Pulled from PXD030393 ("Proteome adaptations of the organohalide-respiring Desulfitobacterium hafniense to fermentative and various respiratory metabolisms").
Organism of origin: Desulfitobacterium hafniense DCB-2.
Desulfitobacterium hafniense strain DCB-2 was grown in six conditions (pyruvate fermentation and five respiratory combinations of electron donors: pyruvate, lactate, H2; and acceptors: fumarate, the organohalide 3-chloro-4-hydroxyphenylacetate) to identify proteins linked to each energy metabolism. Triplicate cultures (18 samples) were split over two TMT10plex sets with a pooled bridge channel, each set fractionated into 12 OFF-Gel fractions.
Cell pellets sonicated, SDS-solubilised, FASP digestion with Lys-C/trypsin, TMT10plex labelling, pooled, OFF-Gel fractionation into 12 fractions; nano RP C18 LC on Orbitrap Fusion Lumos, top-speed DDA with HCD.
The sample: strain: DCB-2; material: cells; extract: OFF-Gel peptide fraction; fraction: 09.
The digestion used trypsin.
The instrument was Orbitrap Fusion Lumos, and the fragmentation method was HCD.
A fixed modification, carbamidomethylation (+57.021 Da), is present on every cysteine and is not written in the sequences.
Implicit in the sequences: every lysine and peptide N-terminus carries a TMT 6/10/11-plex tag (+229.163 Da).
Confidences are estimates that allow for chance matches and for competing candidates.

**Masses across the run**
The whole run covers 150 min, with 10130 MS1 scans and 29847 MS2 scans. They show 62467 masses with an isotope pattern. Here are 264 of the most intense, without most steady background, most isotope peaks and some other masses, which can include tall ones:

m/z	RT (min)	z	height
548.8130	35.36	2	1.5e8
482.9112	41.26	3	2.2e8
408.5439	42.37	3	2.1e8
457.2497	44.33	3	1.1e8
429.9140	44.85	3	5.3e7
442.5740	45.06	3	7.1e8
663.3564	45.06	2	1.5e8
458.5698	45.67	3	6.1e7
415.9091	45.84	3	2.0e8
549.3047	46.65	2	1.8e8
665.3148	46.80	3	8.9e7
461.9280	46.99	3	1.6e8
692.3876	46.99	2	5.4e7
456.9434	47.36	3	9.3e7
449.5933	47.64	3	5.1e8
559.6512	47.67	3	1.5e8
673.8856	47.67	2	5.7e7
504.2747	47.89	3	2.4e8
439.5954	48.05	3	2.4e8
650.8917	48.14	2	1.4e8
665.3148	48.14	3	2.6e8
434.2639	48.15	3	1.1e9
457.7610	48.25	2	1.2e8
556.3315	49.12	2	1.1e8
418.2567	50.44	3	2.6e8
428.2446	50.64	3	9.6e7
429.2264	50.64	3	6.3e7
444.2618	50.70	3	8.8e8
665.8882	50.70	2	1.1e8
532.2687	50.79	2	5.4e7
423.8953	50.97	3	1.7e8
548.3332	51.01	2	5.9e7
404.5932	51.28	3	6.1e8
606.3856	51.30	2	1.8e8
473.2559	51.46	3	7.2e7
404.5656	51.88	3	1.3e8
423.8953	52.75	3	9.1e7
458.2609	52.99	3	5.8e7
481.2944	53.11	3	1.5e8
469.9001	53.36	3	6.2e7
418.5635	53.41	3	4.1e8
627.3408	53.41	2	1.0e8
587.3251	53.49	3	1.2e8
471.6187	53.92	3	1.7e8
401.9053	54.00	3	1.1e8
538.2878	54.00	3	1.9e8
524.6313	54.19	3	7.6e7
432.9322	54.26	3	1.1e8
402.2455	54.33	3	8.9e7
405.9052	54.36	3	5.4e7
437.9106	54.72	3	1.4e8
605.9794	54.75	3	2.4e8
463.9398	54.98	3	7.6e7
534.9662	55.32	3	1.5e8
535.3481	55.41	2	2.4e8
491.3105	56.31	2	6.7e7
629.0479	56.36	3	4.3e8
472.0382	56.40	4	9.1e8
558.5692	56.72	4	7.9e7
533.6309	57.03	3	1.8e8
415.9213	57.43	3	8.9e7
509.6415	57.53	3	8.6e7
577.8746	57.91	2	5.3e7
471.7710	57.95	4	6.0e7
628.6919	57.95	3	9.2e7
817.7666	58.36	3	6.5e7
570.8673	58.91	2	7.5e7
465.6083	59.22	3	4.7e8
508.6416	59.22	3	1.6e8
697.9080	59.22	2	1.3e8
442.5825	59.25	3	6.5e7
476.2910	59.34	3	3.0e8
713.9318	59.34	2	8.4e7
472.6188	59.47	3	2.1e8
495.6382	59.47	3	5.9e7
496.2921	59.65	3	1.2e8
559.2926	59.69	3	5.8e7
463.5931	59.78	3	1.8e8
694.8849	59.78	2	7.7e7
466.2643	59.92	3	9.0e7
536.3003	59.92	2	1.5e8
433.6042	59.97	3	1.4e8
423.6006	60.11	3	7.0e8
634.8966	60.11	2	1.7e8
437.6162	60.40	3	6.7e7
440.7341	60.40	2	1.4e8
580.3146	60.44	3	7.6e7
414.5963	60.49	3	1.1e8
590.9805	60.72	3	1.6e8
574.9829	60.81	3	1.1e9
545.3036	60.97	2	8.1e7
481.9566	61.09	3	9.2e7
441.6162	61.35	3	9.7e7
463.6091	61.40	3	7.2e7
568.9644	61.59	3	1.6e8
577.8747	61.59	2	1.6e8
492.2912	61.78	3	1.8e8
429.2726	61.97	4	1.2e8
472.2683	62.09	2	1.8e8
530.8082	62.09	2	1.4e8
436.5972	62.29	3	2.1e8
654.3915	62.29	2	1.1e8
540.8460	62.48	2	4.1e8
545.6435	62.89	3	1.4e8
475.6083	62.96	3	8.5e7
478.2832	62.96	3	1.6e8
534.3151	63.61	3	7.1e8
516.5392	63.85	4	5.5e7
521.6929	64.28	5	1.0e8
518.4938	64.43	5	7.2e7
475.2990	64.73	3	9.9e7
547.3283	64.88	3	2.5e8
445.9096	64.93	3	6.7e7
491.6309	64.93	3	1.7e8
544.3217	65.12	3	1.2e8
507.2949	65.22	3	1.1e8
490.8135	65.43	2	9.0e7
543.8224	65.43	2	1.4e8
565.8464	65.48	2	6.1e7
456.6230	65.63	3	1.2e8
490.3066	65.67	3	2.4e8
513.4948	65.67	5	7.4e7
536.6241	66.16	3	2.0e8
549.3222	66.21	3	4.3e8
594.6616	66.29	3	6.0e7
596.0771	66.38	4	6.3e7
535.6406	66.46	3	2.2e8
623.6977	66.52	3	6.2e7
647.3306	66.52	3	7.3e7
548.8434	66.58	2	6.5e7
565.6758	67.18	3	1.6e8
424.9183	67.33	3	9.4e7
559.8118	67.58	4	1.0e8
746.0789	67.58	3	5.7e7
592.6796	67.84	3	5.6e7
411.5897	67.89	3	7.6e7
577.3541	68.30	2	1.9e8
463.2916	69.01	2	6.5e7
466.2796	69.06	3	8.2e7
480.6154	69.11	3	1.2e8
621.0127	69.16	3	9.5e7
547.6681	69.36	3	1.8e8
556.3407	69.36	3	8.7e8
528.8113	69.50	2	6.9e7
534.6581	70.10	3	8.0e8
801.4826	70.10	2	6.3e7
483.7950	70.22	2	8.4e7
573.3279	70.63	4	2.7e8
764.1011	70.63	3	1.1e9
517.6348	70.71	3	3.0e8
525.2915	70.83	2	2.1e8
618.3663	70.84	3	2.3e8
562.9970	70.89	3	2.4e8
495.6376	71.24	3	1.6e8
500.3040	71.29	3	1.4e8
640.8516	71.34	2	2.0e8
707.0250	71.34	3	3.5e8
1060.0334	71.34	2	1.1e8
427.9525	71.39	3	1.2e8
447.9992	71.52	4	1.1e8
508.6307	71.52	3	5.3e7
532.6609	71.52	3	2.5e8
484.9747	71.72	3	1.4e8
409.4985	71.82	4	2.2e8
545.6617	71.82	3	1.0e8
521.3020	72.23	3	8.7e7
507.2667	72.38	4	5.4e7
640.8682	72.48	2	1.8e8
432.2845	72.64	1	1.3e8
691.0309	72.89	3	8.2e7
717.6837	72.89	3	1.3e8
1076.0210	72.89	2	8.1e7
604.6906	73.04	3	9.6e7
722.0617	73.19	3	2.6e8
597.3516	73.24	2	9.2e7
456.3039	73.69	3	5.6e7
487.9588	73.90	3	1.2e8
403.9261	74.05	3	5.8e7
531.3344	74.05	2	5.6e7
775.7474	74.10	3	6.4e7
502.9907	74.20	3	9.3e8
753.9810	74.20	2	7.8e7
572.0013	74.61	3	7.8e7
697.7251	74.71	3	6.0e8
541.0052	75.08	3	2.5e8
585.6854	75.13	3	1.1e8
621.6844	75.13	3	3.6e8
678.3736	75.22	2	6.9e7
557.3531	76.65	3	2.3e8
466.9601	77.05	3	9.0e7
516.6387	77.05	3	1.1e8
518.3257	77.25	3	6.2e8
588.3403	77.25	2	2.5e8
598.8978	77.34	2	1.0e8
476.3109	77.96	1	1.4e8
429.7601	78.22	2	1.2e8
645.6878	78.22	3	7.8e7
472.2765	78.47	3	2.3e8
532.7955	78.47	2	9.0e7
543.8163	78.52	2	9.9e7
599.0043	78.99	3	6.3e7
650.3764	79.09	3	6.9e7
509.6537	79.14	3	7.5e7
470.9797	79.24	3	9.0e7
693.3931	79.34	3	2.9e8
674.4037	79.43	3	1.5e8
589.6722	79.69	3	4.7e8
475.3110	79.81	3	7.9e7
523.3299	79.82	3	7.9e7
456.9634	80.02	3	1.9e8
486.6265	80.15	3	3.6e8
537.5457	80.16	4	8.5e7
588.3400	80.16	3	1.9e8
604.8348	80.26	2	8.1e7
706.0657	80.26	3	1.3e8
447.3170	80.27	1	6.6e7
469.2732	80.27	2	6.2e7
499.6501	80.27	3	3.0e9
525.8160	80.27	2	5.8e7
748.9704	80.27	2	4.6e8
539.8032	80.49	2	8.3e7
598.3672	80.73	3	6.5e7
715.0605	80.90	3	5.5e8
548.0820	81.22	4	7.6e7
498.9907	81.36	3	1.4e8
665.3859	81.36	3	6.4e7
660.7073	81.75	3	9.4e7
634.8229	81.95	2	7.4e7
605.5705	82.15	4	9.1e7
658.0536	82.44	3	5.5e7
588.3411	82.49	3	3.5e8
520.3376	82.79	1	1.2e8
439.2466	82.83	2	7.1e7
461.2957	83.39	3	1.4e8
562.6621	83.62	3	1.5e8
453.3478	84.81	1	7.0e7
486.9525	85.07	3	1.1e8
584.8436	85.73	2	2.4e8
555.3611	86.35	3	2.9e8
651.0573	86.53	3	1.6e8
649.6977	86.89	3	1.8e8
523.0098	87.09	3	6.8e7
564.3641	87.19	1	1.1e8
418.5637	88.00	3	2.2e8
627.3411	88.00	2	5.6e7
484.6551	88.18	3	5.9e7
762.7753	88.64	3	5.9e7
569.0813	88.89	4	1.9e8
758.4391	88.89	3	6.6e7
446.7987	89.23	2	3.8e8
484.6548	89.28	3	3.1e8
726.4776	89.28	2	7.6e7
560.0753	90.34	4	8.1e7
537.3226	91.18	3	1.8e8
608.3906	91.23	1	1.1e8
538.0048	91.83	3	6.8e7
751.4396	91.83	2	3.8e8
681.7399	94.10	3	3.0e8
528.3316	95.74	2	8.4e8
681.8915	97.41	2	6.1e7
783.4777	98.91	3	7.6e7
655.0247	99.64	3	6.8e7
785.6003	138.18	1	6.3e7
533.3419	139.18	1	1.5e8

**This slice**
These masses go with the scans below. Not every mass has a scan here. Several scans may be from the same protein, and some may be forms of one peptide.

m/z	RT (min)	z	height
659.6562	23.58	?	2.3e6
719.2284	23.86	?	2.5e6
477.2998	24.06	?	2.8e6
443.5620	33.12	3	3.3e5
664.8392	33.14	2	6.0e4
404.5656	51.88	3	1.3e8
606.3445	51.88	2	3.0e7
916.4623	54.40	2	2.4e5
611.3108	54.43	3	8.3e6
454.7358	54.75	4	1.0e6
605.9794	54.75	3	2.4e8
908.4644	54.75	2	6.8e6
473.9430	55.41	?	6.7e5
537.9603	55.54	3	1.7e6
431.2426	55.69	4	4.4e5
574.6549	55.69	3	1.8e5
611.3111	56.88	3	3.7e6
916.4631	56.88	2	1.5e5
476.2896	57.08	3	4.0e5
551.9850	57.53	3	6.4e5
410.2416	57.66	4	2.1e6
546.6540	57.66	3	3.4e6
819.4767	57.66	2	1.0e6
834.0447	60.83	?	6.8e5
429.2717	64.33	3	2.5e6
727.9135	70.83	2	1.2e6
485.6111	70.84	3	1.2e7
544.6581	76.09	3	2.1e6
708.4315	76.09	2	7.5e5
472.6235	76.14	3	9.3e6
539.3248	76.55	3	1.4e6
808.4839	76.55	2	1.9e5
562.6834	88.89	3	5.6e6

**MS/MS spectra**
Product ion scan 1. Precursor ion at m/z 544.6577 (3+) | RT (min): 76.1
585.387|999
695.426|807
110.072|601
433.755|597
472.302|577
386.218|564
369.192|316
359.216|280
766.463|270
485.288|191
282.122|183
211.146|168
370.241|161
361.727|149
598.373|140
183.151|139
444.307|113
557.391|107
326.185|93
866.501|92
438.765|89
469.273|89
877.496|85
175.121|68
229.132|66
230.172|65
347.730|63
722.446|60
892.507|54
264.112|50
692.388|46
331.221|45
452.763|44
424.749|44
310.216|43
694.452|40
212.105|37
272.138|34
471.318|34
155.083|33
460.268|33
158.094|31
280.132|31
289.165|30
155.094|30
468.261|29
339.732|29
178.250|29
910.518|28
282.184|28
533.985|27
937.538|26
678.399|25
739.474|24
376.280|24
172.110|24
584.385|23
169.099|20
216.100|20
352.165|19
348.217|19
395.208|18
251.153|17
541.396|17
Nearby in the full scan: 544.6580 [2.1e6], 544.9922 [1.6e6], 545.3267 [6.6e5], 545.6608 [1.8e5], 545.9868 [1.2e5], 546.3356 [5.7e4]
Putative IDs: none found

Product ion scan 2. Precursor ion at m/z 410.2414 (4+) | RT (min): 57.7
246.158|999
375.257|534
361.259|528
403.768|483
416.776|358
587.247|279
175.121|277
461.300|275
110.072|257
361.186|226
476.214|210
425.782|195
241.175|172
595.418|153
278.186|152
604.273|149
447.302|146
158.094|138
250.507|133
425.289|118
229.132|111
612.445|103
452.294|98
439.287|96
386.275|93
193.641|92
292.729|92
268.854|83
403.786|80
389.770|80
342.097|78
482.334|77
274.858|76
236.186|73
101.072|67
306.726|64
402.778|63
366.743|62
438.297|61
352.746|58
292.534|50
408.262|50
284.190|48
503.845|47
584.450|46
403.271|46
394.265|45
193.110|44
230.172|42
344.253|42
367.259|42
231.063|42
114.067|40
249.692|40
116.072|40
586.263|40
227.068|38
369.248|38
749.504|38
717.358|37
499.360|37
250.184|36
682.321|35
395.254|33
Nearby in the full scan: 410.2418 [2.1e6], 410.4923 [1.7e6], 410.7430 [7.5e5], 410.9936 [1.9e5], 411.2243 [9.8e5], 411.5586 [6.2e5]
Putative IDs: {"RIIHTALQDDAR": 0.99}
Protein: RNA-binding protein KhpB (khpB, B8G0L4)
Peak annotations: 175.121 -> y1, 246.158 -> y2, 361.186 -> y3, 476.214 -> y4, 604.273 -> y5, 717.358 -> y6, 386.275 -> b1, 193.641 -> b1^2, 499.360 -> b2, 250.184 -> b2^2, 612.445 -> b3, 306.726 -> b3^2, 749.504 -> b4, 375.257 -> b4^2, 250.507 -> b4^3, 425.782 -> b5^2, 284.190 -> b5^3, 461.300 -> b6^2, 158.094 -> y1-NH3, 229.132 -> y2-NH3, 586.263 -> y5-H2O, 587.247 -> y5-NH3, 482.334 -> b2-NH3, 241.175 -> b2-H2O^2, 595.418 -> b3-NH3, 366.743 -> b4-NH3^2, 416.776 -> b5-H2O^2, 452.294 -> b6-H2O^2, 584.450 -> a3, 231.063 -> internal DD, 101.072 -> imm(Q), 110.072 -> imm(H), 230.172 -> cleaved tag

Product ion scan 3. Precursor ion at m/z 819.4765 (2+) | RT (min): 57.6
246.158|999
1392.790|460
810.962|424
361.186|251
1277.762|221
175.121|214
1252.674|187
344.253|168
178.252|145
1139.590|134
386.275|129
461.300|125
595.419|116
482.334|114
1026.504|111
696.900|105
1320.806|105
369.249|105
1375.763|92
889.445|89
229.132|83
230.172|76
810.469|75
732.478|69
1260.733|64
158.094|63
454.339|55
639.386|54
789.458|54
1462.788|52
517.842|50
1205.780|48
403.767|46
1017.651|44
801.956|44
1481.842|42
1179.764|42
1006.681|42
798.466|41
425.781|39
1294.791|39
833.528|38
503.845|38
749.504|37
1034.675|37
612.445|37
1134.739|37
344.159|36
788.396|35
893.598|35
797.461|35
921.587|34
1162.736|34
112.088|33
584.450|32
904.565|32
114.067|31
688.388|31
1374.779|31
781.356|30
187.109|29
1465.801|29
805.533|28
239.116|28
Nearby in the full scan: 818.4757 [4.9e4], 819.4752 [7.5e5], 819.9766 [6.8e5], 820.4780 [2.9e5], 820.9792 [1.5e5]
Same neutral mass as scan 2, in a different charge state and at about the same time. The peaks in common include scan 2's b1, b3, b4, b6^2, y1, y2 and y3.
Putative IDs: {"RIIHTALQDDAR": 0.99}
Protein: RNA-binding protein KhpB (khpB, B8G0L4)
Peak annotations: 175.121 -> y1, 246.158 -> y2, 361.186 -> y3, 788.396 -> y7, 889.445 -> y8, 1026.504 -> y9, 1139.590 -> y10, 1252.674 -> y11, 386.275 -> b1, 612.445 -> b3, 749.504 -> b4, 921.587 -> b6, 461.300 -> b6^2, 1034.675 -> b7, 517.842 -> b7^2, 1162.736 -> b8, 1277.762 -> b9, 639.386 -> b9^2, 1392.790 -> b10, 696.900 -> b10^2, 158.094 -> y1-NH3, 229.132 -> y2-NH3, 344.159 -> y3-NH3, 482.334 -> b2-NH3, 595.419 -> b3-NH3, 732.478 -> b4-NH3, 833.528 -> b5-NH3, 904.565 -> b6-NH3, 1017.651 -> b7-NH3, 1260.733 -> b9-NH3, 1374.779 -> b10-H2O, 1375.763 -> b10-NH3, 688.388 -> b10-NH3^2, 584.450 -> a3, 893.598 -> a6, 1006.681 -> a7, 1134.739 -> a8, 810.469 -> precursor-H2O^2, 810.962 -> precursor-NH3^2, 239.116 -> internal HT, 112.088 -> imm(R-NH3), 230.172 -> cleaved tag

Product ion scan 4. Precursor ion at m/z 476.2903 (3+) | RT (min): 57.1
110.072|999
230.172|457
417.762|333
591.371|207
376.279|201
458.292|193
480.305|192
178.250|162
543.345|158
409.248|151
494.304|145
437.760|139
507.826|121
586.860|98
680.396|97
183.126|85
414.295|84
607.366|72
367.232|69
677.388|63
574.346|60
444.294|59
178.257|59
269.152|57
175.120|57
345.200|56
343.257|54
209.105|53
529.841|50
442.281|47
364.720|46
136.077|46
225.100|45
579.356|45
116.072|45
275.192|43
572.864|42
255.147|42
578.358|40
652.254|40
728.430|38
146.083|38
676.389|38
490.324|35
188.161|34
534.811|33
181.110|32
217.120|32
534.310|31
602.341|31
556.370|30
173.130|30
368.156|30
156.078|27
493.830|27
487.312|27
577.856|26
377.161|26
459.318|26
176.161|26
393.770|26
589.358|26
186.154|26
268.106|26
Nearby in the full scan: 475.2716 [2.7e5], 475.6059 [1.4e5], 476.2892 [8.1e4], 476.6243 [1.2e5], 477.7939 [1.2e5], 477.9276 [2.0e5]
Putative IDs: {"KAQEVASHV": 0.90}
Protein: ATP-dependent endonuclease of the OLD family-like protein (Dhaf_0640, B8FV59)
Peak annotations: 255.147 -> y2, 393.770 -> b3^2, 458.292 -> b4^2, 507.826 -> b5^2, 543.345 -> b6^2, 586.860 -> b7^2, 577.856 -> b7-H2O^2, 110.072 -> imm(H), 230.172 -> cleaved tag

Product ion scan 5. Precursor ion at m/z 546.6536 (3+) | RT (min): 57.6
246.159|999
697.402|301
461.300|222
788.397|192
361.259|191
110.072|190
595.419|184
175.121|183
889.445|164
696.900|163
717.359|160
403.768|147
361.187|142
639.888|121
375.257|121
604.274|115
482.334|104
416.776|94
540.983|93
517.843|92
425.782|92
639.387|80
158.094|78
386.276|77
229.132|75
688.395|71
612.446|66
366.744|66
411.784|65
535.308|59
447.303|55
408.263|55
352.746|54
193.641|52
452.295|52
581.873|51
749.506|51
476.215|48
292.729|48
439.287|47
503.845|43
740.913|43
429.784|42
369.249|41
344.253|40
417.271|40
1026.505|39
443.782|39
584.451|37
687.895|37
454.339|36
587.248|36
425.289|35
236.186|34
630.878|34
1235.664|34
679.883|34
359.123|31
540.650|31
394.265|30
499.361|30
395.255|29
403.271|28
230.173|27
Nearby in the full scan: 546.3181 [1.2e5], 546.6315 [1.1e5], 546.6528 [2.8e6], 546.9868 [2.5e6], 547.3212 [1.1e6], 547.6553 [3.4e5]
Same neutral mass as scan 3, at another charge and at about the same time. Recurring here: scan 3's b9^2, b10^2, y1, y2, y3, y7, y8 and y9.
Putative IDs: {"RIIHTALQDDAR": 0.99}
Protein: RNA-binding protein KhpB (khpB, B8G0L4)
Peak annotations: 175.121 -> y1, 246.159 -> y2, 361.187 -> y3, 476.215 -> y4, 604.274 -> y5, 717.359 -> y6, 788.397 -> y7, 889.445 -> y8, 1026.505 -> y9, 386.276 -> b1, 193.641 -> b1^2, 499.361 -> b2, 612.446 -> b3, 749.506 -> b4, 375.257 -> b4^2, 425.782 -> b5^2, 461.300 -> b6^2, 517.843 -> b7^2, 581.873 -> b8^2, 639.387 -> b9^2, 696.900 -> b10^2, 158.094 -> y1-NH3, 229.132 -> y2-NH3, 587.248 -> y5-NH3, 482.334 -> b2-NH3, 595.419 -> b3-NH3, 366.744 -> b4-NH3^2, 416.776 -> b5-H2O^2, 417.271 -> b5-NH3^2, 452.295 -> b6-H2O^2, 630.878 -> b9-NH3^2, 687.895 -> b10-H2O^2, 584.451 -> a3, 540.650 -> precursor-H2O^3, 540.983 -> precursor-NH3^3, 359.123 -> internal QDD, 110.072 -> imm(H), 230.173 -> cleaved tag, 639.888 -> b9^2 iso1

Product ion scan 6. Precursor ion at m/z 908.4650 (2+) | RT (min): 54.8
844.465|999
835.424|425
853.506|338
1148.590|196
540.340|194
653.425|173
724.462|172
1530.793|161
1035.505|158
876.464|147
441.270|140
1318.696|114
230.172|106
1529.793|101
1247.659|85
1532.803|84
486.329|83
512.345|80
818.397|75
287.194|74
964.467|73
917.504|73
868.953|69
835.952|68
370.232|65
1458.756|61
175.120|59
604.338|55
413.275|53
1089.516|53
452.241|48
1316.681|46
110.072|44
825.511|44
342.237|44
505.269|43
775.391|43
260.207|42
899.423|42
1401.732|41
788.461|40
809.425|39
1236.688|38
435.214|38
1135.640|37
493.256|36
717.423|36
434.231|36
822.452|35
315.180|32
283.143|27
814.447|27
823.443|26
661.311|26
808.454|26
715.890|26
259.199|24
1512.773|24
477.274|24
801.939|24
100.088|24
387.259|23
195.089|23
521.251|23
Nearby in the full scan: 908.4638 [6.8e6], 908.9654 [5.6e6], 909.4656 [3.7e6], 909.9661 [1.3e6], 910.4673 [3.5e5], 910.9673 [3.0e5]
Putative IDs: {"GM(+15.99)AVLAEPGQTHGM(+15.99)R": 0.85, "anything else": 0.15}
Protein: Cupin 2 conserved barrel domain protein (Dhaf_4381, B8FVI4)
Peak annotations: 175.120 -> y1, 899.423 -> y8, 287.194 -> b1, 434.231 -> b2, 505.269 -> b3, 604.338 -> b4, 717.423 -> b5, 788.461 -> b6, 917.504 -> b7, 315.180 -> y3-CH4SO, 452.241 -> y4-CH4SO, 835.424 -> y8-CH4SO, 964.467 -> y9-CH4SO, 1035.505 -> y10-CH4SO, 1148.590 -> y11-CH4SO, 1247.659 -> y12-CH4SO, 1318.696 -> y13-CH4SO, 370.232 -> b2-CH4SO, 441.270 -> b3-CH4SO, 540.340 -> b4-CH4SO, 653.425 -> b5-CH4SO, 724.462 -> b6-CH4SO, 853.506 -> b7-CH4SO, 1135.640 -> b10-CH4SO, 1236.688 -> b11-CH4SO, 259.199 -> a1, 477.274 -> a3, 876.464 -> precursor-CH4SO^2, 110.072 -> imm(H), 230.172 -> cleaved tag

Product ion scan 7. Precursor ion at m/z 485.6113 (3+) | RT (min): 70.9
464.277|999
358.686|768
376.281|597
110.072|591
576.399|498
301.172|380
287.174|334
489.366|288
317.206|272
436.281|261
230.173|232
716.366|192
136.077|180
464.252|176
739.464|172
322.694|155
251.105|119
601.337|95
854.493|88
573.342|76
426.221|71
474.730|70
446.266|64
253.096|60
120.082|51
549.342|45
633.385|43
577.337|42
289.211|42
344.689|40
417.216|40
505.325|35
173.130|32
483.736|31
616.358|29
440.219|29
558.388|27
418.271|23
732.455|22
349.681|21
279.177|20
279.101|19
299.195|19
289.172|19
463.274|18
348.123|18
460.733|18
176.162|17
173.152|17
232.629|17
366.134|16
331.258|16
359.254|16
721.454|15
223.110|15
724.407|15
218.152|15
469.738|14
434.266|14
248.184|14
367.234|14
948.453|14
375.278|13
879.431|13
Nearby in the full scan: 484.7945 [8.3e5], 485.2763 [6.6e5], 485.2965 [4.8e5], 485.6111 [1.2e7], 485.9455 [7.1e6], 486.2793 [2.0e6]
Putative IDs: {"SFHDYSIK": 0.99}
Protein: ATP-dependent endonuclease of the OLD family-like protein (Dhaf_0640, B8FV59)
Peak annotations: 376.281 -> y1, 489.366 -> y2, 576.399 -> y3, 739.464 -> y4, 854.493 -> y5, 317.206 -> b1, 464.277 -> b2, 601.337 -> b3, 301.172 -> b3^2, 716.366 -> b4, 358.686 -> b4^2, 879.431 -> b5, 440.219 -> b5^2, 483.736 -> b6^2, 359.254 -> y1-NH3, 558.388 -> y3-H2O, 721.454 -> y4-H2O, 446.266 -> b2-H2O, 349.681 -> b4-H2O^2, 948.453 -> b6-H2O, 474.730 -> b6-H2O^2, 289.211 -> a1, 436.281 -> a2, 573.342 -> a3, 223.110 -> internal YS-CO, 251.105 -> internal YS, 253.096 -> internal HD, 279.101 -> internal DY, 348.123 -> internal DYS-H2O, 366.134 -> internal DYS, 110.072 -> imm(H), 120.082 -> imm(F), 136.077 -> imm(Y), 230.173 -> cleaved tag

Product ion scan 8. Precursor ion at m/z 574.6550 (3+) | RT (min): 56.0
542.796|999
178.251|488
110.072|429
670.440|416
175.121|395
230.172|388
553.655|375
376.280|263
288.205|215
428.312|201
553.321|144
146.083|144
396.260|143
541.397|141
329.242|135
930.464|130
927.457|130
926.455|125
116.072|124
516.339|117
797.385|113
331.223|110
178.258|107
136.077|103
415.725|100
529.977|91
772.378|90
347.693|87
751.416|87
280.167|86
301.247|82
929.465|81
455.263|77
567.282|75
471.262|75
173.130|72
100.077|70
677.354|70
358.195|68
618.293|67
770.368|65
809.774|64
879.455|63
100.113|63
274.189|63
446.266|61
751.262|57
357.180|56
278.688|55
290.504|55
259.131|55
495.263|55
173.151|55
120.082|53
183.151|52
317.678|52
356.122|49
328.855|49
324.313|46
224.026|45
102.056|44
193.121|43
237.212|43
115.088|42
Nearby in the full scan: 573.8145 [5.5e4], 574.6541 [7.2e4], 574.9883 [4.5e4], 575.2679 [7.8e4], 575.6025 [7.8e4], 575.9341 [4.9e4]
Putative IDs: {"VVLEPM(+15.99)NPHERR": 0.99}
Protein: RNA-binding protein KhpB (khpB, B8G0L4)
Peak annotations: 175.121 -> y1, 331.223 -> y2, 347.693 -> y5^2, 329.242 -> b1, 428.312 -> b2, 541.397 -> b3, 670.440 -> b4, 677.354 -> y5-NH3, 301.247 -> a1, 553.321 -> precursor-CH4SO^3, 102.056 -> imm(E), 110.072 -> imm(H), 230.172 -> cleaved tag

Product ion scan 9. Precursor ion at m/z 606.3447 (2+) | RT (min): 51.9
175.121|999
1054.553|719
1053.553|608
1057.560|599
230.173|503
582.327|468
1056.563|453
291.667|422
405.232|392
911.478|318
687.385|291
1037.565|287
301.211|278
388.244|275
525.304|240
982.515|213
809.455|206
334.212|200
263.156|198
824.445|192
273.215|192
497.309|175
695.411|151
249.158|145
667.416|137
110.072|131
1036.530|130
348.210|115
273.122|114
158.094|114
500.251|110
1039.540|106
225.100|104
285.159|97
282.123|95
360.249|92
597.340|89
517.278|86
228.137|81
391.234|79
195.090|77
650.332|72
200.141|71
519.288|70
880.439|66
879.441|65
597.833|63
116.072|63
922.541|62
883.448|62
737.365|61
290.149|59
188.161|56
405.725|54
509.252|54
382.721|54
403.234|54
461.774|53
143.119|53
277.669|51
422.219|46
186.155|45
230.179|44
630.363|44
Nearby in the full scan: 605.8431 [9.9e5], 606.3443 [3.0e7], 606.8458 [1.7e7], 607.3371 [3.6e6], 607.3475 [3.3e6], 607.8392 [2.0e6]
Putative IDs: {"ASHGINLDR": 0.99}
Protein: Large ribosomal subunit protein bL9 (rplI, B8G0I9)
Peak annotations: 175.121 -> y1, 290.149 -> y2, 403.234 -> y3, 517.278 -> y4, 630.363 -> y5, 687.385 -> y6, 824.445 -> y7, 911.478 -> y8, 301.211 -> b1, 388.244 -> b2, 525.304 -> b3, 582.327 -> b4, 291.667 -> b4^2, 695.411 -> b5, 348.210 -> b5^2, 809.455 -> b6, 405.232 -> b6^2, 922.541 -> b7, 461.774 -> b7^2, 1037.565 -> b8, 519.288 -> b8^2, 158.094 -> y1-NH3, 273.122 -> y2-NH3, 500.251 -> y4-NH3, 273.215 -> a1, 360.249 -> a2, 497.309 -> a3, 667.416 -> a5, 597.340 -> precursor-H2O^2, 597.833 -> precursor-NH3^2, 195.090 -> internal HG, 200.141 -> internal IN-CO, 225.100 -> internal SH, 228.137 -> internal IN, 282.123 -> internal SHG, 285.159 -> internal GIN, 422.219 -> internal HGIN, 110.072 -> imm(H), 230.173 -> cleaved tag

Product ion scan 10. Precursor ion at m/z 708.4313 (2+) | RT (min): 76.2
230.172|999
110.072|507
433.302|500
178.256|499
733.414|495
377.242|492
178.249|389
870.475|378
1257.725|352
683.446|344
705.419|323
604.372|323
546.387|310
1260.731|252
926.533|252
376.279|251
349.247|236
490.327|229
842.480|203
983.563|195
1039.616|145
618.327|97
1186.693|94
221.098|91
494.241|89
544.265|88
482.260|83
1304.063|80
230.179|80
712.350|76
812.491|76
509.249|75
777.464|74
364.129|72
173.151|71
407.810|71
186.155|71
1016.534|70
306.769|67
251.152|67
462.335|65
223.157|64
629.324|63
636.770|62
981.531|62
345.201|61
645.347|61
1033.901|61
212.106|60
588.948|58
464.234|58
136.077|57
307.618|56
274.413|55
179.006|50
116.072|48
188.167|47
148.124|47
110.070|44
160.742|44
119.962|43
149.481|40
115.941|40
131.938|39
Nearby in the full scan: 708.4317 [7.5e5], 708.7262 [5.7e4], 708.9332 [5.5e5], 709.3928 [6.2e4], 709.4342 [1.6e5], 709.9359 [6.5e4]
Putative IDs: {"FINEHLGK": 0.99}
Protein: ATP-dependent endonuclease of the OLD family-like protein (Dhaf_0640, B8FV59)
Peak annotations: 376.279 -> y1, 433.302 -> y2, 546.387 -> y3, 683.446 -> y4, 812.491 -> y5, 926.533 -> y6, 1039.616 -> y7, 377.242 -> b1, 490.327 -> b2, 604.372 -> b3, 733.414 -> b4, 870.475 -> b5, 983.563 -> b6, 349.247 -> a1, 462.335 -> a2, 705.419 -> a4, 842.480 -> a5, 223.157 -> internal HL-CO, 251.152 -> internal HL, 494.241 -> internal INEH, 110.072 -> imm(H), 230.172 -> cleaved tag

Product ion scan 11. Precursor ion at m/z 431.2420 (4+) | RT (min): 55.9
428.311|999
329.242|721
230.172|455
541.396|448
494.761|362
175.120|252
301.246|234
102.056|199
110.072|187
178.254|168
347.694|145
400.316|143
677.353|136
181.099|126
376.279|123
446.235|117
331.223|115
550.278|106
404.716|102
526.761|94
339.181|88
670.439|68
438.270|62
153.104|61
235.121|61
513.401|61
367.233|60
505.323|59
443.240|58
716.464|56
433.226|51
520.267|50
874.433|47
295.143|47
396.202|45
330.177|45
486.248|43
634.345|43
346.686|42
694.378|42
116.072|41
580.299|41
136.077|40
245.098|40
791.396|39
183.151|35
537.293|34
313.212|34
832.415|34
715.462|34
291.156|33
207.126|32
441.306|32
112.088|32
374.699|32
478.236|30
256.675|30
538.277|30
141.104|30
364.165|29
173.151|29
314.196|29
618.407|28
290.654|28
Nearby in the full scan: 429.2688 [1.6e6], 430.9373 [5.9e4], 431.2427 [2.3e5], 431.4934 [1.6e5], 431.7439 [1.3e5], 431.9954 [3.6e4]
Same neutral mass as scan 8, in a different charge state and at about the same time. Shared peaks include that scan's b1, b2, b3, b4, y1, y2 and y5^2.
Putative IDs: {"VVLEPM(+15.99)NPHERR": 0.99}
Protein: RNA-binding protein KhpB (khpB, B8G0L4)
Peak annotations: 175.120 -> y1, 331.223 -> y2, 694.378 -> y5, 347.694 -> y5^2, 404.716 -> y6^2, 478.236 -> y7^2, 526.761 -> y8^2, 329.242 -> b1, 428.311 -> b2, 541.396 -> b3, 670.439 -> b4, 313.212 -> y2-H2O, 314.196 -> y2-NH3, 443.240 -> y3-NH3, 580.299 -> y4-NH3, 290.654 -> y4-NH3^2, 677.353 -> y5-NH3, 339.181 -> y5-NH3^2, 791.396 -> y6-NH3, 396.202 -> y6-NH3^2, 446.235 -> y7-CH4SO^2, 494.761 -> y8-CH4SO^2, 301.246 -> a1, 400.316 -> a2, 513.401 -> a3, 207.126 -> internal PH-CO, 235.121 -> internal PH, 245.098 -> internal PM(+15.99), 364.165 -> internal PHE, 520.267 -> internal PHER, 102.056 -> imm(E), 110.072 -> imm(H), 112.088 -> imm(R-NH3), 230.172 -> cleaved tag

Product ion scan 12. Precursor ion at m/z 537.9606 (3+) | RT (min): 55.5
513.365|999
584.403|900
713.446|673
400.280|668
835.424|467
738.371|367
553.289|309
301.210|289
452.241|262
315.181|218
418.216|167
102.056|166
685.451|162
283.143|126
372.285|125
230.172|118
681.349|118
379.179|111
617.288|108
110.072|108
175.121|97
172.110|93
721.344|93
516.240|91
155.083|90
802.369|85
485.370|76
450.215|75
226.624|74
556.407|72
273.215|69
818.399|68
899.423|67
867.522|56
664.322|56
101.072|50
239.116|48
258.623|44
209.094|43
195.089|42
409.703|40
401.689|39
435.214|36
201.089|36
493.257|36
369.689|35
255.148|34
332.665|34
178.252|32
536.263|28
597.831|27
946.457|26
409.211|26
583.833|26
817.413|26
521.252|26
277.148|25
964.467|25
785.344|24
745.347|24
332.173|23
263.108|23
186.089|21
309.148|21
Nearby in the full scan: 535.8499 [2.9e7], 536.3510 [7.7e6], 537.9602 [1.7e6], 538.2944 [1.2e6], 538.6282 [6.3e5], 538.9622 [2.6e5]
Relative to scan 6, the neutral mass is about 204.06 Da lighter. Recurring here: that scan's y1 and y8. Moved by the same mass: that scan's b3 to 301.210 (b1 here), b4 to 400.280 (b2 here), b5 to 513.365 (b3 here), b6 to 584.403 (b4 here), b7 to 713.446 (b5 here).
Putative IDs: {"AVLAEPGQTHGM(+15.99)R": 0.99}
Protein: Cupin 2 conserved barrel domain protein (Dhaf_4381, B8FVI4)
Peak annotations: 175.121 -> y1, 379.179 -> y3, 516.240 -> y4, 258.623 -> y4^2, 617.288 -> y5, 309.148 -> y5^2, 745.347 -> y6, 802.369 -> y7, 401.689 -> y7^2, 899.423 -> y8, 450.215 -> y8^2, 301.210 -> b1, 400.280 -> b2, 513.365 -> b3, 584.403 -> b4, 713.446 -> b5, 867.522 -> b7, 315.181 -> y3-CH4SO, 452.241 -> y4-CH4SO, 226.624 -> y4-CH4SO^2, 553.289 -> y5-CH4SO, 277.148 -> y5-CH4SO^2, 681.349 -> y6-CH4SO, 738.371 -> y7-CH4SO, 785.344 -> y7-NH3, 369.689 -> y7-CH4SO^2, 835.424 -> y8-CH4SO, 418.216 -> y8-CH4SO^2, 964.467 -> y9-CH4SO, 273.215 -> a1, 372.285 -> a2, 485.370 -> a3, 556.407 -> a4, 685.451 -> a5, 155.083 -> internal PG, 186.089 -> internal GQ, 195.089 -> internal HG, 201.089 -> internal AE, 239.116 -> internal TH, 283.143 -> internal PGQ, 521.252 -> internal PGQTH, 101.072 -> imm(Q), 102.056 -> imm(E), 110.072 -> imm(H), 230.172 -> cleaved tag

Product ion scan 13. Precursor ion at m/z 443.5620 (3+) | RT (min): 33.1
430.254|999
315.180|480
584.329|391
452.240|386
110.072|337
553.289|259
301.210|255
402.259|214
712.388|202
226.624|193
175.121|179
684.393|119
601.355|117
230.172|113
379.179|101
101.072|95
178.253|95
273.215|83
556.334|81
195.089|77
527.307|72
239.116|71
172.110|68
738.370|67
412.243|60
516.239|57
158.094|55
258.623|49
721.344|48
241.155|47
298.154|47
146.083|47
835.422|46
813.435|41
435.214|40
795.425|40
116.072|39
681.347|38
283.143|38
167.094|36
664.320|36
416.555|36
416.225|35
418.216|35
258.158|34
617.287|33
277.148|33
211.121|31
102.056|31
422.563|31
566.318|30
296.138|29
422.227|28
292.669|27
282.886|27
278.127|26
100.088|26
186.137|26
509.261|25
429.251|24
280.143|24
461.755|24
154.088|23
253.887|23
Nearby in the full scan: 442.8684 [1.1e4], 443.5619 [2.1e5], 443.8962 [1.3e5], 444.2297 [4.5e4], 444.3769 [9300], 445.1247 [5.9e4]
Relative to scan 12, this peptide measures about 283.20 Da lighter. Recurring here: that scan's b1, y1, y3, y4, y4^2 and y5. Moved by the same mass: that scan's b5 to 430.254 (b2 here), b7 to 584.329 (b4 here).
Putative IDs: {"AEPGQTHGM(+15.99)R": 0.99}
Protein: Cupin 2 conserved barrel domain protein (Dhaf_4381, B8FVI4)
Peak annotations: 175.121 -> y1, 379.179 -> y3, 516.239 -> y4, 258.623 -> y4^2, 617.287 -> y5, 301.210 -> b1, 430.254 -> b2, 527.307 -> b3, 584.329 -> b4, 712.388 -> b5, 813.435 -> b6, 158.094 -> y1-NH3, 258.158 -> y2-CH4SO, 315.180 -> y3-CH4SO, 452.240 -> y4-CH4SO, 226.624 -> y4-CH4SO^2, 553.289 -> y5-CH4SO, 681.347 -> y6-CH4SO, 738.370 -> y7-CH4SO, 835.422 -> y8-CH4SO, 412.243 -> b2-H2O, 566.318 -> b4-H2O, 795.425 -> b6-H2O, 273.215 -> a1, 402.259 -> a2, 556.334 -> a4, 684.393 -> a5, 422.227 -> precursor-CH4SO^3, 167.094 -> internal HG-CO, 195.089 -> internal HG, 211.121 -> internal TH-CO, 239.116 -> internal TH, 278.127 -> internal THG-H2O, 283.143 -> internal PGQ, 296.138 -> internal THG, 101.072 -> imm(Q), 102.056 -> imm(E), 110.072 -> imm(H), 230.172 -> cleaved tag, 422.563 -> precursor-CH4SO^3 iso1

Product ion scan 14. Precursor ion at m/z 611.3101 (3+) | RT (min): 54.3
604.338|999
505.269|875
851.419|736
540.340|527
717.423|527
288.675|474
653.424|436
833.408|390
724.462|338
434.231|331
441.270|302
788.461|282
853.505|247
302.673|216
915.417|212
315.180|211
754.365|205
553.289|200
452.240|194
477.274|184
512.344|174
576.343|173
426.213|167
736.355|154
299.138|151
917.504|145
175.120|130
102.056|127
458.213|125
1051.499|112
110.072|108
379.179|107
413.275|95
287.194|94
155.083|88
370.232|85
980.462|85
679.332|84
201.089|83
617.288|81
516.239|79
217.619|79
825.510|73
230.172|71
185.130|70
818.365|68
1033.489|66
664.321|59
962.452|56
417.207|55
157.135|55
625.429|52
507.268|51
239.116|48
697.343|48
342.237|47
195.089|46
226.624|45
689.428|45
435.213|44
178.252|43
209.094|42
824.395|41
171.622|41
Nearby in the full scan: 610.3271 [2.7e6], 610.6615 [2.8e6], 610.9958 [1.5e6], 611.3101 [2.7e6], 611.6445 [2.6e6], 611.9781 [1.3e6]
Compared with scan 6, the neutral mass is about 15.99 Da heavier. Shared peaks include that scan's b1, b2, b3, b4, b5, b6, b7 and y1. Shifted by that mass: scan 6's y8 to 915.417.
Putative IDs: {"GM(+15.99)AVLAEPGQTHGM(+31.99)R": 0.85, "anything else": 0.15}
Protein: Cupin 2 conserved barrel domain protein (Dhaf_4381, B8FVI4)
Peak annotations: 175.120 -> y1, 818.365 -> y7, 915.417 -> y8, 458.213 -> y8^2, 287.194 -> b1, 434.231 -> b2, 505.269 -> b3, 604.338 -> b4, 717.423 -> b5, 788.461 -> b6, 917.504 -> b7, 370.232 -> b2-CH4SO, 441.270 -> b3-CH4SO, 540.340 -> b4-CH4SO, 653.424 -> b5-CH4SO, 724.462 -> b6-CH4SO, 853.505 -> b7-CH4SO, 477.274 -> a3, 576.343 -> a4, 689.428 -> a5, 102.056 -> imm(E), 110.072 -> imm(H), 230.172 -> cleaved tag

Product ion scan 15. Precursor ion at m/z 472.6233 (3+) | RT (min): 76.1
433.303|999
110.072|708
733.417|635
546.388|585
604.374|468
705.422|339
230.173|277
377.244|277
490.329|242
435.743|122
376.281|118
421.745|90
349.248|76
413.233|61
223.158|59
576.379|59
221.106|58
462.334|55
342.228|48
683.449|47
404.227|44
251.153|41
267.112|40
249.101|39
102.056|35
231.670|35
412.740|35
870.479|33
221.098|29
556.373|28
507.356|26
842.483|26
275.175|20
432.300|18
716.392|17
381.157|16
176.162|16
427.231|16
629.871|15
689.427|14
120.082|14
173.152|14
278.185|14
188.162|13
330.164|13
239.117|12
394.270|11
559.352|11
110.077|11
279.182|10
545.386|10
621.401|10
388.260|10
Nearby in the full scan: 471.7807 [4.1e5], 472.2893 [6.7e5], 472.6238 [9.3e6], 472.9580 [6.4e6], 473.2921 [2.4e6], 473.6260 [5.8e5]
Same neutral mass as scan 10, in a different charge state and at about the same time. The peaks in common include scan 10's b2, b3, b4, b5, y1, y2, y3 and y4.
Putative IDs: {"FINEHLGK": 0.99}
Protein: ATP-dependent endonuclease of the OLD family-like protein (Dhaf_0640, B8FV59)
Peak annotations: 376.281 -> y1, 433.303 -> y2, 546.388 -> y3, 683.449 -> y4, 342.228 -> y4^2, 377.244 -> b1, 490.329 -> b2, 604.374 -> b3, 733.417 -> b4, 870.479 -> b5, 435.743 -> b5^2, 716.392 -> b4-NH3, 427.231 -> b5-NH3^2, 349.248 -> a1, 462.334 -> a2, 576.379 -> a3, 705.422 -> a4, 842.483 -> a5, 223.158 -> internal HL-CO, 239.117 -> internal EH-CO, 249.101 -> internal EH-H2O, 251.153 -> internal HL, 267.112 -> internal EH, 381.157 -> internal NEH, 102.056 -> imm(E), 110.072 -> imm(H), 120.082 -> imm(F), 230.173 -> cleaved tag

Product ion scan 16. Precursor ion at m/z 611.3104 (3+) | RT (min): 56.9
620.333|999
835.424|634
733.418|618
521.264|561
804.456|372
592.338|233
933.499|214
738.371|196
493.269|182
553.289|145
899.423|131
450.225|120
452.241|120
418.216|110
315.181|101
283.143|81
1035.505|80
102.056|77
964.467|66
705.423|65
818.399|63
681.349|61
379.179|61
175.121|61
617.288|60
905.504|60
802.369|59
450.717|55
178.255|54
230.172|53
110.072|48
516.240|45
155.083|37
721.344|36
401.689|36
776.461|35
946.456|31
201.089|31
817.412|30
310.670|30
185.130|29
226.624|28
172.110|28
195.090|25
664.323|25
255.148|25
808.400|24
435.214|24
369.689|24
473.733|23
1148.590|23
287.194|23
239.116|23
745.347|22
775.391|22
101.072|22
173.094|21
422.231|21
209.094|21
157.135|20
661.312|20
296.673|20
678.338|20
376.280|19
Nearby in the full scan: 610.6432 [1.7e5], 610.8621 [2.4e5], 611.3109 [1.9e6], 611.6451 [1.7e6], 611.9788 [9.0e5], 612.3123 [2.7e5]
Relative to scan 6, this peptide measures about 15.99 Da heavier. Shared peaks include that scan's b1, y1 and y8. Shifted by that mass: scan 6's b2 to 450.225, b3 to 521.264, b4 to 620.333, b5 to 733.418, b6 to 804.456.
Putative IDs: {"GM(+31.99)AVLAEPGQTHGM(+15.99)R": 0.90}
Protein: Cupin 2 conserved barrel domain protein (Dhaf_4381, B8FVI4)
Peak annotations: 175.121 -> y1, 379.179 -> y3, 516.240 -> y4, 617.288 -> y5, 745.347 -> y6, 802.369 -> y7, 401.689 -> y7^2, 899.423 -> y8, 287.194 -> b1, 450.225 -> b2, 521.264 -> b3, 620.333 -> b4, 733.418 -> b5, 804.456 -> b6, 933.499 -> b7, 315.181 -> y3-CH4SO, 452.241 -> y4-CH4SO, 553.289 -> y5-CH4SO, 681.349 -> y6-CH4SO, 738.371 -> y7-CH4SO, 369.689 -> y7-CH4SO^2, 835.424 -> y8-CH4SO, 964.467 -> y9-CH4SO, 1035.505 -> y10-CH4SO, 1148.590 -> y11-CH4SO, 422.231 -> a2, 493.269 -> a3, 592.338 -> a4, 705.423 -> a5, 776.461 -> a6, 905.504 -> a7, 155.083 -> internal PG, 157.135 -> internal LA-CO, 173.094 -> internal AE-CO, 185.130 -> internal LA, 195.090 -> internal HG, 201.089 -> internal AE, 239.116 -> internal TH, 283.143 -> internal PGQ, 101.072 -> imm(Q), 102.056 -> imm(E), 110.072 -> imm(H), 230.172 -> cleaved tag

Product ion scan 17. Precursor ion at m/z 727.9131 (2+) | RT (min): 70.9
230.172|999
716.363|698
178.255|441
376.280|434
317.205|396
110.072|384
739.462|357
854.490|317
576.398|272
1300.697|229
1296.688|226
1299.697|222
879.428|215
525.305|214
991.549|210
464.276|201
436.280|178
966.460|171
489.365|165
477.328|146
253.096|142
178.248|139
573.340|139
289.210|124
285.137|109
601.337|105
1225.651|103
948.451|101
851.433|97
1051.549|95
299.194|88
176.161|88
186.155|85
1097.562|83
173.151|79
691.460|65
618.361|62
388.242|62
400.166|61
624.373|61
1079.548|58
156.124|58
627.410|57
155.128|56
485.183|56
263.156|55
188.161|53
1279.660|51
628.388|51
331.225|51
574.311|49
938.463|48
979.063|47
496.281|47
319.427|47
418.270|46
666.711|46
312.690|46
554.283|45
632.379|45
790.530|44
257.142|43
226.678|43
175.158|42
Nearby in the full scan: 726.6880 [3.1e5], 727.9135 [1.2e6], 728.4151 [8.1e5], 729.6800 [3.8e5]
Same neutral mass as scan 7, in a different charge state and at about the same time. The peaks in common include scan 7's b3, b4, b5, y1, y2, y3, y4 and y5.
Putative IDs: {"SFHDYSIK": 0.99}
Protein: ATP-dependent endonuclease of the OLD family-like protein (Dhaf_0640, B8FV59)
Peak annotations: 376.280 -> y1, 489.365 -> y2, 576.398 -> y3, 739.462 -> y4, 854.490 -> y5, 991.549 -> y6, 496.281 -> y6^2, 317.205 -> b1, 464.276 -> b2, 601.337 -> b3, 716.363 -> b4, 879.428 -> b5, 966.460 -> b6, 1079.548 -> b7, 948.451 -> b6-H2O, 289.210 -> a1, 436.280 -> a2, 573.340 -> a3, 851.433 -> a5, 938.463 -> a6, 1051.549 -> a7, 253.096 -> internal HD, 257.142 -> internal FH-CO, 285.137 -> internal FH, 400.166 -> internal FHD, 110.072 -> imm(H), 230.172 -> cleaved tag

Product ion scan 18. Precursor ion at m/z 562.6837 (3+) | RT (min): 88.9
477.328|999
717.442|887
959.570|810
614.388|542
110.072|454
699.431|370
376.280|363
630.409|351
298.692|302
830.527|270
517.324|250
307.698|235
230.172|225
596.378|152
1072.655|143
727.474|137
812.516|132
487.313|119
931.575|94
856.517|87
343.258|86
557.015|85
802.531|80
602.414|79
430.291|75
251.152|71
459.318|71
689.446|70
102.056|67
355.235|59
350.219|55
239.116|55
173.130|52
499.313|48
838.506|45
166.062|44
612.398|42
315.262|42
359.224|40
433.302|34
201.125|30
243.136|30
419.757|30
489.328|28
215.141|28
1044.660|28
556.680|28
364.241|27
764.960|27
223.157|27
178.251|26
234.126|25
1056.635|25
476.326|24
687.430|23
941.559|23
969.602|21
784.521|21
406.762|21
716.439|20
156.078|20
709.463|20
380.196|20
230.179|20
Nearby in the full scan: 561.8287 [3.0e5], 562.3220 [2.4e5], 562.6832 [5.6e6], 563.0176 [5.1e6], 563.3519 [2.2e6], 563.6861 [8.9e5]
Putative IDs: {"LSSLSIEIHTK": 0.99}
Protein: Large ribosomal subunit protein bL9 (rplI, B8G0I9)
Peak annotations: 376.280 -> y1, 477.328 -> y2, 614.388 -> y3, 307.698 -> y3^2, 727.474 -> y4, 364.241 -> y4^2, 856.517 -> y5, 969.602 -> y6, 1056.635 -> y7, 343.258 -> b1, 430.291 -> b2, 517.324 -> b3, 630.409 -> b4, 717.442 -> b5, 830.527 -> b6, 959.570 -> b7, 1072.655 -> b8, 459.318 -> y2-H2O, 596.378 -> y3-H2O, 298.692 -> y3-H2O^2, 709.463 -> y4-H2O, 355.235 -> y4-H2O^2, 838.506 -> y5-H2O, 419.757 -> y5-H2O^2, 499.313 -> b3-H2O, 612.398 -> b4-H2O, 699.431 -> b5-H2O, 812.516 -> b6-H2O, 941.559 -> b7-H2O, 315.262 -> a1, 489.328 -> a3, 602.414 -> a4, 689.446 -> a5, 802.531 -> a6, 931.575 -> a7, 1044.660 -> a8, 556.680 -> precursor-H2O^3, 173.130 -> internal SL-CO, 201.125 -> internal SL, 215.141 -> internal IE-CO, 223.157 -> internal IH-CO, 239.116 -> internal HT, 243.136 -> internal IE, 251.152 -> internal IH, 380.196 -> internal EIH, 102.056 -> imm(E), 110.072 -> imm(H), 230.172 -> cleaved tag

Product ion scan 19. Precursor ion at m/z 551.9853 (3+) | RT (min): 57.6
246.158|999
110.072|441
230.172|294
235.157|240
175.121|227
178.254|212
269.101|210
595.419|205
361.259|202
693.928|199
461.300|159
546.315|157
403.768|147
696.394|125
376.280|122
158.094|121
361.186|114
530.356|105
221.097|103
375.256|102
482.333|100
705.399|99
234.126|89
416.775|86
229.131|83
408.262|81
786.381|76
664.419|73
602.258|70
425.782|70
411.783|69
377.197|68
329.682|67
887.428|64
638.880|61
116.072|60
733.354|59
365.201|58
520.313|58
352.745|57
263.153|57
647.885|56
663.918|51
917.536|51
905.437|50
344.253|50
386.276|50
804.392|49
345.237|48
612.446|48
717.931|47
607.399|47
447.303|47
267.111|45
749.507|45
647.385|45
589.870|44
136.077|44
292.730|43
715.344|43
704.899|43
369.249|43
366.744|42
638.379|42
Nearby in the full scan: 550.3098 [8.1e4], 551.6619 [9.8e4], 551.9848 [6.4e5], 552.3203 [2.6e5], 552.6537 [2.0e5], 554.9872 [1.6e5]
Putative IDs: none found

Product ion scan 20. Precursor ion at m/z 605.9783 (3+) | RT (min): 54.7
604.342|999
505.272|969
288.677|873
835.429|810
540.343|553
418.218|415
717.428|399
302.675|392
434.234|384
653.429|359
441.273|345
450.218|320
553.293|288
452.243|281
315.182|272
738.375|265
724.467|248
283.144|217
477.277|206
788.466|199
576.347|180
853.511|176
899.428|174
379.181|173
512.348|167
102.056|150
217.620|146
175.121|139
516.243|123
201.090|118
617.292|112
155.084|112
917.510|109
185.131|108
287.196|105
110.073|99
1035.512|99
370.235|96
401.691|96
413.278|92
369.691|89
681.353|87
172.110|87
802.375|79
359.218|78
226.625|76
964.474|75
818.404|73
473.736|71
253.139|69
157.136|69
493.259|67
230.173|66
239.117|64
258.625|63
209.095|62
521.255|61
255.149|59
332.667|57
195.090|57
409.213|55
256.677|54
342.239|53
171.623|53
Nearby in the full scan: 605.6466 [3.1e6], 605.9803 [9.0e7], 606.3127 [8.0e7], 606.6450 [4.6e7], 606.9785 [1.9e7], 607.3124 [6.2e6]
Same neutral mass as scan 6, in a different charge state and at about the same time. The peaks in common include scan 6's b2, b3, b4, b5, b6, b7, y1 and y8.
Putative IDs: {"GM(+15.99)AVLAEPGQTHGM(+15.99)R": 0.99}
Protein: Cupin 2 conserved barrel domain protein (Dhaf_4381, B8FVI4)
Peak annotations: 175.121 -> y1, 379.181 -> y3, 516.243 -> y4, 258.625 -> y4^2, 617.292 -> y5, 802.375 -> y7, 401.691 -> y7^2, 899.428 -> y8, 450.218 -> y8^2, 287.196 -> b1, 434.234 -> b2, 505.272 -> b3, 604.342 -> b4, 717.428 -> b5, 788.466 -> b6, 917.510 -> b7, 315.182 -> y3-CH4SO, 452.243 -> y4-CH4SO, 226.625 -> y4-CH4SO^2, 553.293 -> y5-CH4SO, 681.353 -> y6-CH4SO, 738.375 -> y7-CH4SO, 369.691 -> y7-CH4SO^2, 835.429 -> y8-CH4SO, 418.218 -> y8-CH4SO^2, 964.474 -> y9-CH4SO, 1035.512 -> y10-CH4SO, 370.235 -> b2-CH4SO, 441.273 -> b3-CH4SO, 540.343 -> b4-CH4SO, 653.429 -> b5-CH4SO, 724.467 -> b6-CH4SO, 853.511 -> b7-CH4SO, 477.277 -> a3, 576.347 -> a4, 283.144 -> internal PGQ, 521.255 -> internal PGQTH, 102.056 -> imm(E), 110.073 -> imm(H), 230.173 -> cleaved tag

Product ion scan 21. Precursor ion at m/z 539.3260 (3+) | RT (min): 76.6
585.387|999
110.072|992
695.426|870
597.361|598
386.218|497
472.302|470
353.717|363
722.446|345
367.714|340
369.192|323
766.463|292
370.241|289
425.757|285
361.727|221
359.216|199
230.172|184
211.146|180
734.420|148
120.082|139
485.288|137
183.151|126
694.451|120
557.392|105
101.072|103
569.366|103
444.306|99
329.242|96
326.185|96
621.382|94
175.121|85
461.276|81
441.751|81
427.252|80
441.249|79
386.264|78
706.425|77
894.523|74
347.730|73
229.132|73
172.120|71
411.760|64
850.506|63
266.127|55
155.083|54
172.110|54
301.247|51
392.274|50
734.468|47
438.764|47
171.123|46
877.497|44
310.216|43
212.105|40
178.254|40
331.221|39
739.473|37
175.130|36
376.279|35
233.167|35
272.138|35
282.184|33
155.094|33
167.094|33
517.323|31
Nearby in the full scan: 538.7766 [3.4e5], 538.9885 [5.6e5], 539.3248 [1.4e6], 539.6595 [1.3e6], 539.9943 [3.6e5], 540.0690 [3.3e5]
Putative IDs: {"EILHQAPLVPGGR": 0.99}
Protein: Precorrin-6y C5,15-methyltransferase (Decarboxylating), CbiE subunit (Dhaf_1296, B8G234)
Peak annotations: 175.121 -> y1, 386.218 -> y4, 485.288 -> y5, 695.426 -> y7, 766.463 -> y8, 894.523 -> y9, 359.216 -> b1, 472.302 -> b2, 585.387 -> b3, 722.446 -> b4, 361.727 -> b4^2, 850.506 -> b5, 425.757 -> b5^2, 461.276 -> b6^2, 272.138 -> y3-NH3, 369.192 -> y4-NH3, 877.497 -> y9-NH3, 331.221 -> a1, 444.306 -> a2, 557.392 -> a3, 694.451 -> a4, 155.083 -> internal PG, 183.151 -> internal PL-CO, 211.146 -> internal PL, 212.105 -> internal PGG, 266.127 -> internal HQ, 282.184 -> internal APL, 310.216 -> internal PLV, 101.072 -> imm(Q), 110.072 -> imm(H), 230.172 -> cleaved tag

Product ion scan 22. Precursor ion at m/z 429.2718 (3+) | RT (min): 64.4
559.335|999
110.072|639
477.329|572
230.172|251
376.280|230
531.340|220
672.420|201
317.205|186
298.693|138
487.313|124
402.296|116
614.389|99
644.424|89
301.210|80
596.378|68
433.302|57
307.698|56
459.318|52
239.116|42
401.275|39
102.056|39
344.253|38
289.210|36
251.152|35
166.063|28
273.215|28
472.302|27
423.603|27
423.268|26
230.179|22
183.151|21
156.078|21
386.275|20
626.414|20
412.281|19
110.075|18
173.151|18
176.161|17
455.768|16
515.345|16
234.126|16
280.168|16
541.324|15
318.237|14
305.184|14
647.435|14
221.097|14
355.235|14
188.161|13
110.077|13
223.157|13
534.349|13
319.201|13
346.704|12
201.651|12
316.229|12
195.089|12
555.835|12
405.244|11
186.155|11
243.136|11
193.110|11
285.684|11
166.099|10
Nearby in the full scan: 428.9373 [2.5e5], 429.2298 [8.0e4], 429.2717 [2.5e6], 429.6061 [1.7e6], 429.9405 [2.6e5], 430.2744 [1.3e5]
Relative to scan 18, this peptide measures about 400.24 Da lighter. Shared peaks include that scan's y1, y2, y3 and y3^2. Moved by the same mass: that scan's b5 to 317.205 (b1 here), b7 to 559.335 (b3 here), b8 to 672.420 (b4 here).
Putative IDs: {"SIEIHTK": 0.95}
Protein: Large ribosomal subunit protein bL9 (rplI, B8G0I9)
Peak annotations: 376.280 -> y1, 477.329 -> y2, 614.389 -> y3, 307.698 -> y3^2, 317.205 -> b1, 559.335 -> b3, 672.420 -> b4, 405.244 -> b5^2, 455.768 -> b6^2, 459.318 -> y2-H2O, 596.378 -> y3-H2O, 298.693 -> y3-H2O^2, 355.235 -> y4-H2O^2, 412.281 -> b2-H2O, 541.324 -> b3-H2O, 289.210 -> a1, 402.296 -> a2, 531.340 -> a3, 644.424 -> a4, 423.268 -> precursor-H2O^3, 223.157 -> internal IH-CO, 239.116 -> internal HT, 243.136 -> internal IE, 251.152 -> internal IH, 102.056 -> imm(E), 110.072 -> imm(H), 230.172 -> cleaved tag, 423.603 -> precursor-H2O^3 iso1

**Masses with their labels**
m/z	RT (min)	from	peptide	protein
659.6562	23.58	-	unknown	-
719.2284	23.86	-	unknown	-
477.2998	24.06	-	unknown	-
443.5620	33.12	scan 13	AEPGQTHGM(+15.99)R	Cupin 2 conserved barrel domain protein (B8FVI4)
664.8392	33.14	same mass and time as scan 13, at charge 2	AEPGQTHGM(+15.99)R	Cupin 2 conserved barrel domain protein (B8FVI4)
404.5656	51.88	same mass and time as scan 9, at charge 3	ASHGINLDR	rplI
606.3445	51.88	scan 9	ASHGINLDR	rplI
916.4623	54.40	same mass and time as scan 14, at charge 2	GM(+15.99)AVLAEPGQTHGM(+31.99)R	Cupin 2 conserved barrel domain protein (B8FVI4)
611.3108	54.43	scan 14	GM(+15.99)AVLAEPGQTHGM(+31.99)R	Cupin 2 conserved barrel domain protein (B8FVI4)
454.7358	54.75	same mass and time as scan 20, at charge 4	GM(+15.99)AVLAEPGQTHGM(+15.99)R	Cupin 2 conserved barrel domain protein (B8FVI4)
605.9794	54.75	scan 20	GM(+15.99)AVLAEPGQTHGM(+15.99)R	Cupin 2 conserved barrel domain protein (B8FVI4)
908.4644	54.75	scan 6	GM(+15.99)AVLAEPGQTHGM(+15.99)R	Cupin 2 conserved barrel domain protein (B8FVI4)
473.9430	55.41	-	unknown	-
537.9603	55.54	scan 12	AVLAEPGQTHGM(+15.99)R	Cupin 2 conserved barrel domain protein (B8FVI4)
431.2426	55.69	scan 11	VVLEPM(+15.99)NPHERR	khpB
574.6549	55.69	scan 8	VVLEPM(+15.99)NPHERR	khpB
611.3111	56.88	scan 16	GM(+31.99)AVLAEPGQTHGM(+15.99)R	Cupin 2 conserved barrel domain protein (B8FVI4)
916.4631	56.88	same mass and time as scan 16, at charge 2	GM(+31.99)AVLAEPGQTHGM(+15.99)R	Cupin 2 conserved barrel domain protein (B8FVI4)
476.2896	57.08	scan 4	KAQEVASHV	ATP-dependent endonuclease of the OLD family-like protein (B8FV59)
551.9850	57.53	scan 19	unknown	-
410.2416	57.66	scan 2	RIIHTALQDDAR	khpB
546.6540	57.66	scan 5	RIIHTALQDDAR	khpB
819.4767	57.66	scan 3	RIIHTALQDDAR	khpB
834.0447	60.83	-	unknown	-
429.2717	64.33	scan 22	SIEIHTK	rplI
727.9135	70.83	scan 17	SFHDYSIK	ATP-dependent endonuclease of the OLD family-like protein (B8FV59)
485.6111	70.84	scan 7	SFHDYSIK	ATP-dependent endonuclease of the OLD family-like protein (B8FV59)
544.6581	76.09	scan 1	unknown	-
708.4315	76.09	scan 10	FINEHLGK	ATP-dependent endonuclease of the OLD family-like protein (B8FV59)
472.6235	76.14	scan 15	FINEHLGK	ATP-dependent endonuclease of the OLD family-like protein (B8FV59)
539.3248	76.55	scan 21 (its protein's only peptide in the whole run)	EILHQAPLVPGGR	Precorrin-6y C5,15-methyltransferase (Decarboxylating), CbiE subunit (B8G234) (rests on one peptide)
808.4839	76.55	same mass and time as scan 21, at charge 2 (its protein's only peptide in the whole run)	EILHQAPLVPGGR	Precorrin-6y C5,15-methyltransferase (Decarboxylating), CbiE subunit (B8G234) (rests on one peptide)
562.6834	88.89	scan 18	LSSLSIEIHTK	rplI

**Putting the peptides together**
- Scans 2, 3, 5, 8 and 11: 2 peptides of RNA-binding protein KhpB (khpB, B8G0L4). These scans cover residues 165-187 of its 212 residues.
- Scans 4, 7, 10, 15 and 17: 3 peptides of ATP-dependent endonuclease of the OLD family-like protein (Dhaf_0640, B8FV59). These scans cover residues 178-185, 188-195 and 593-601 of its 601 residues.
- Scans 6, 12, 13, 14, 16 and 20: 3 peptides of Cupin 2 conserved barrel domain protein (Dhaf_4381, B8FVI4). These scans cover residues 78-92 of its 117 residues.
- Scans 9, 18 and 22: 3 peptides of Large ribosomal subunit protein bL9 (rplI, B8G0I9). These scans cover residues 72-82 and 104-112 of its 148 residues.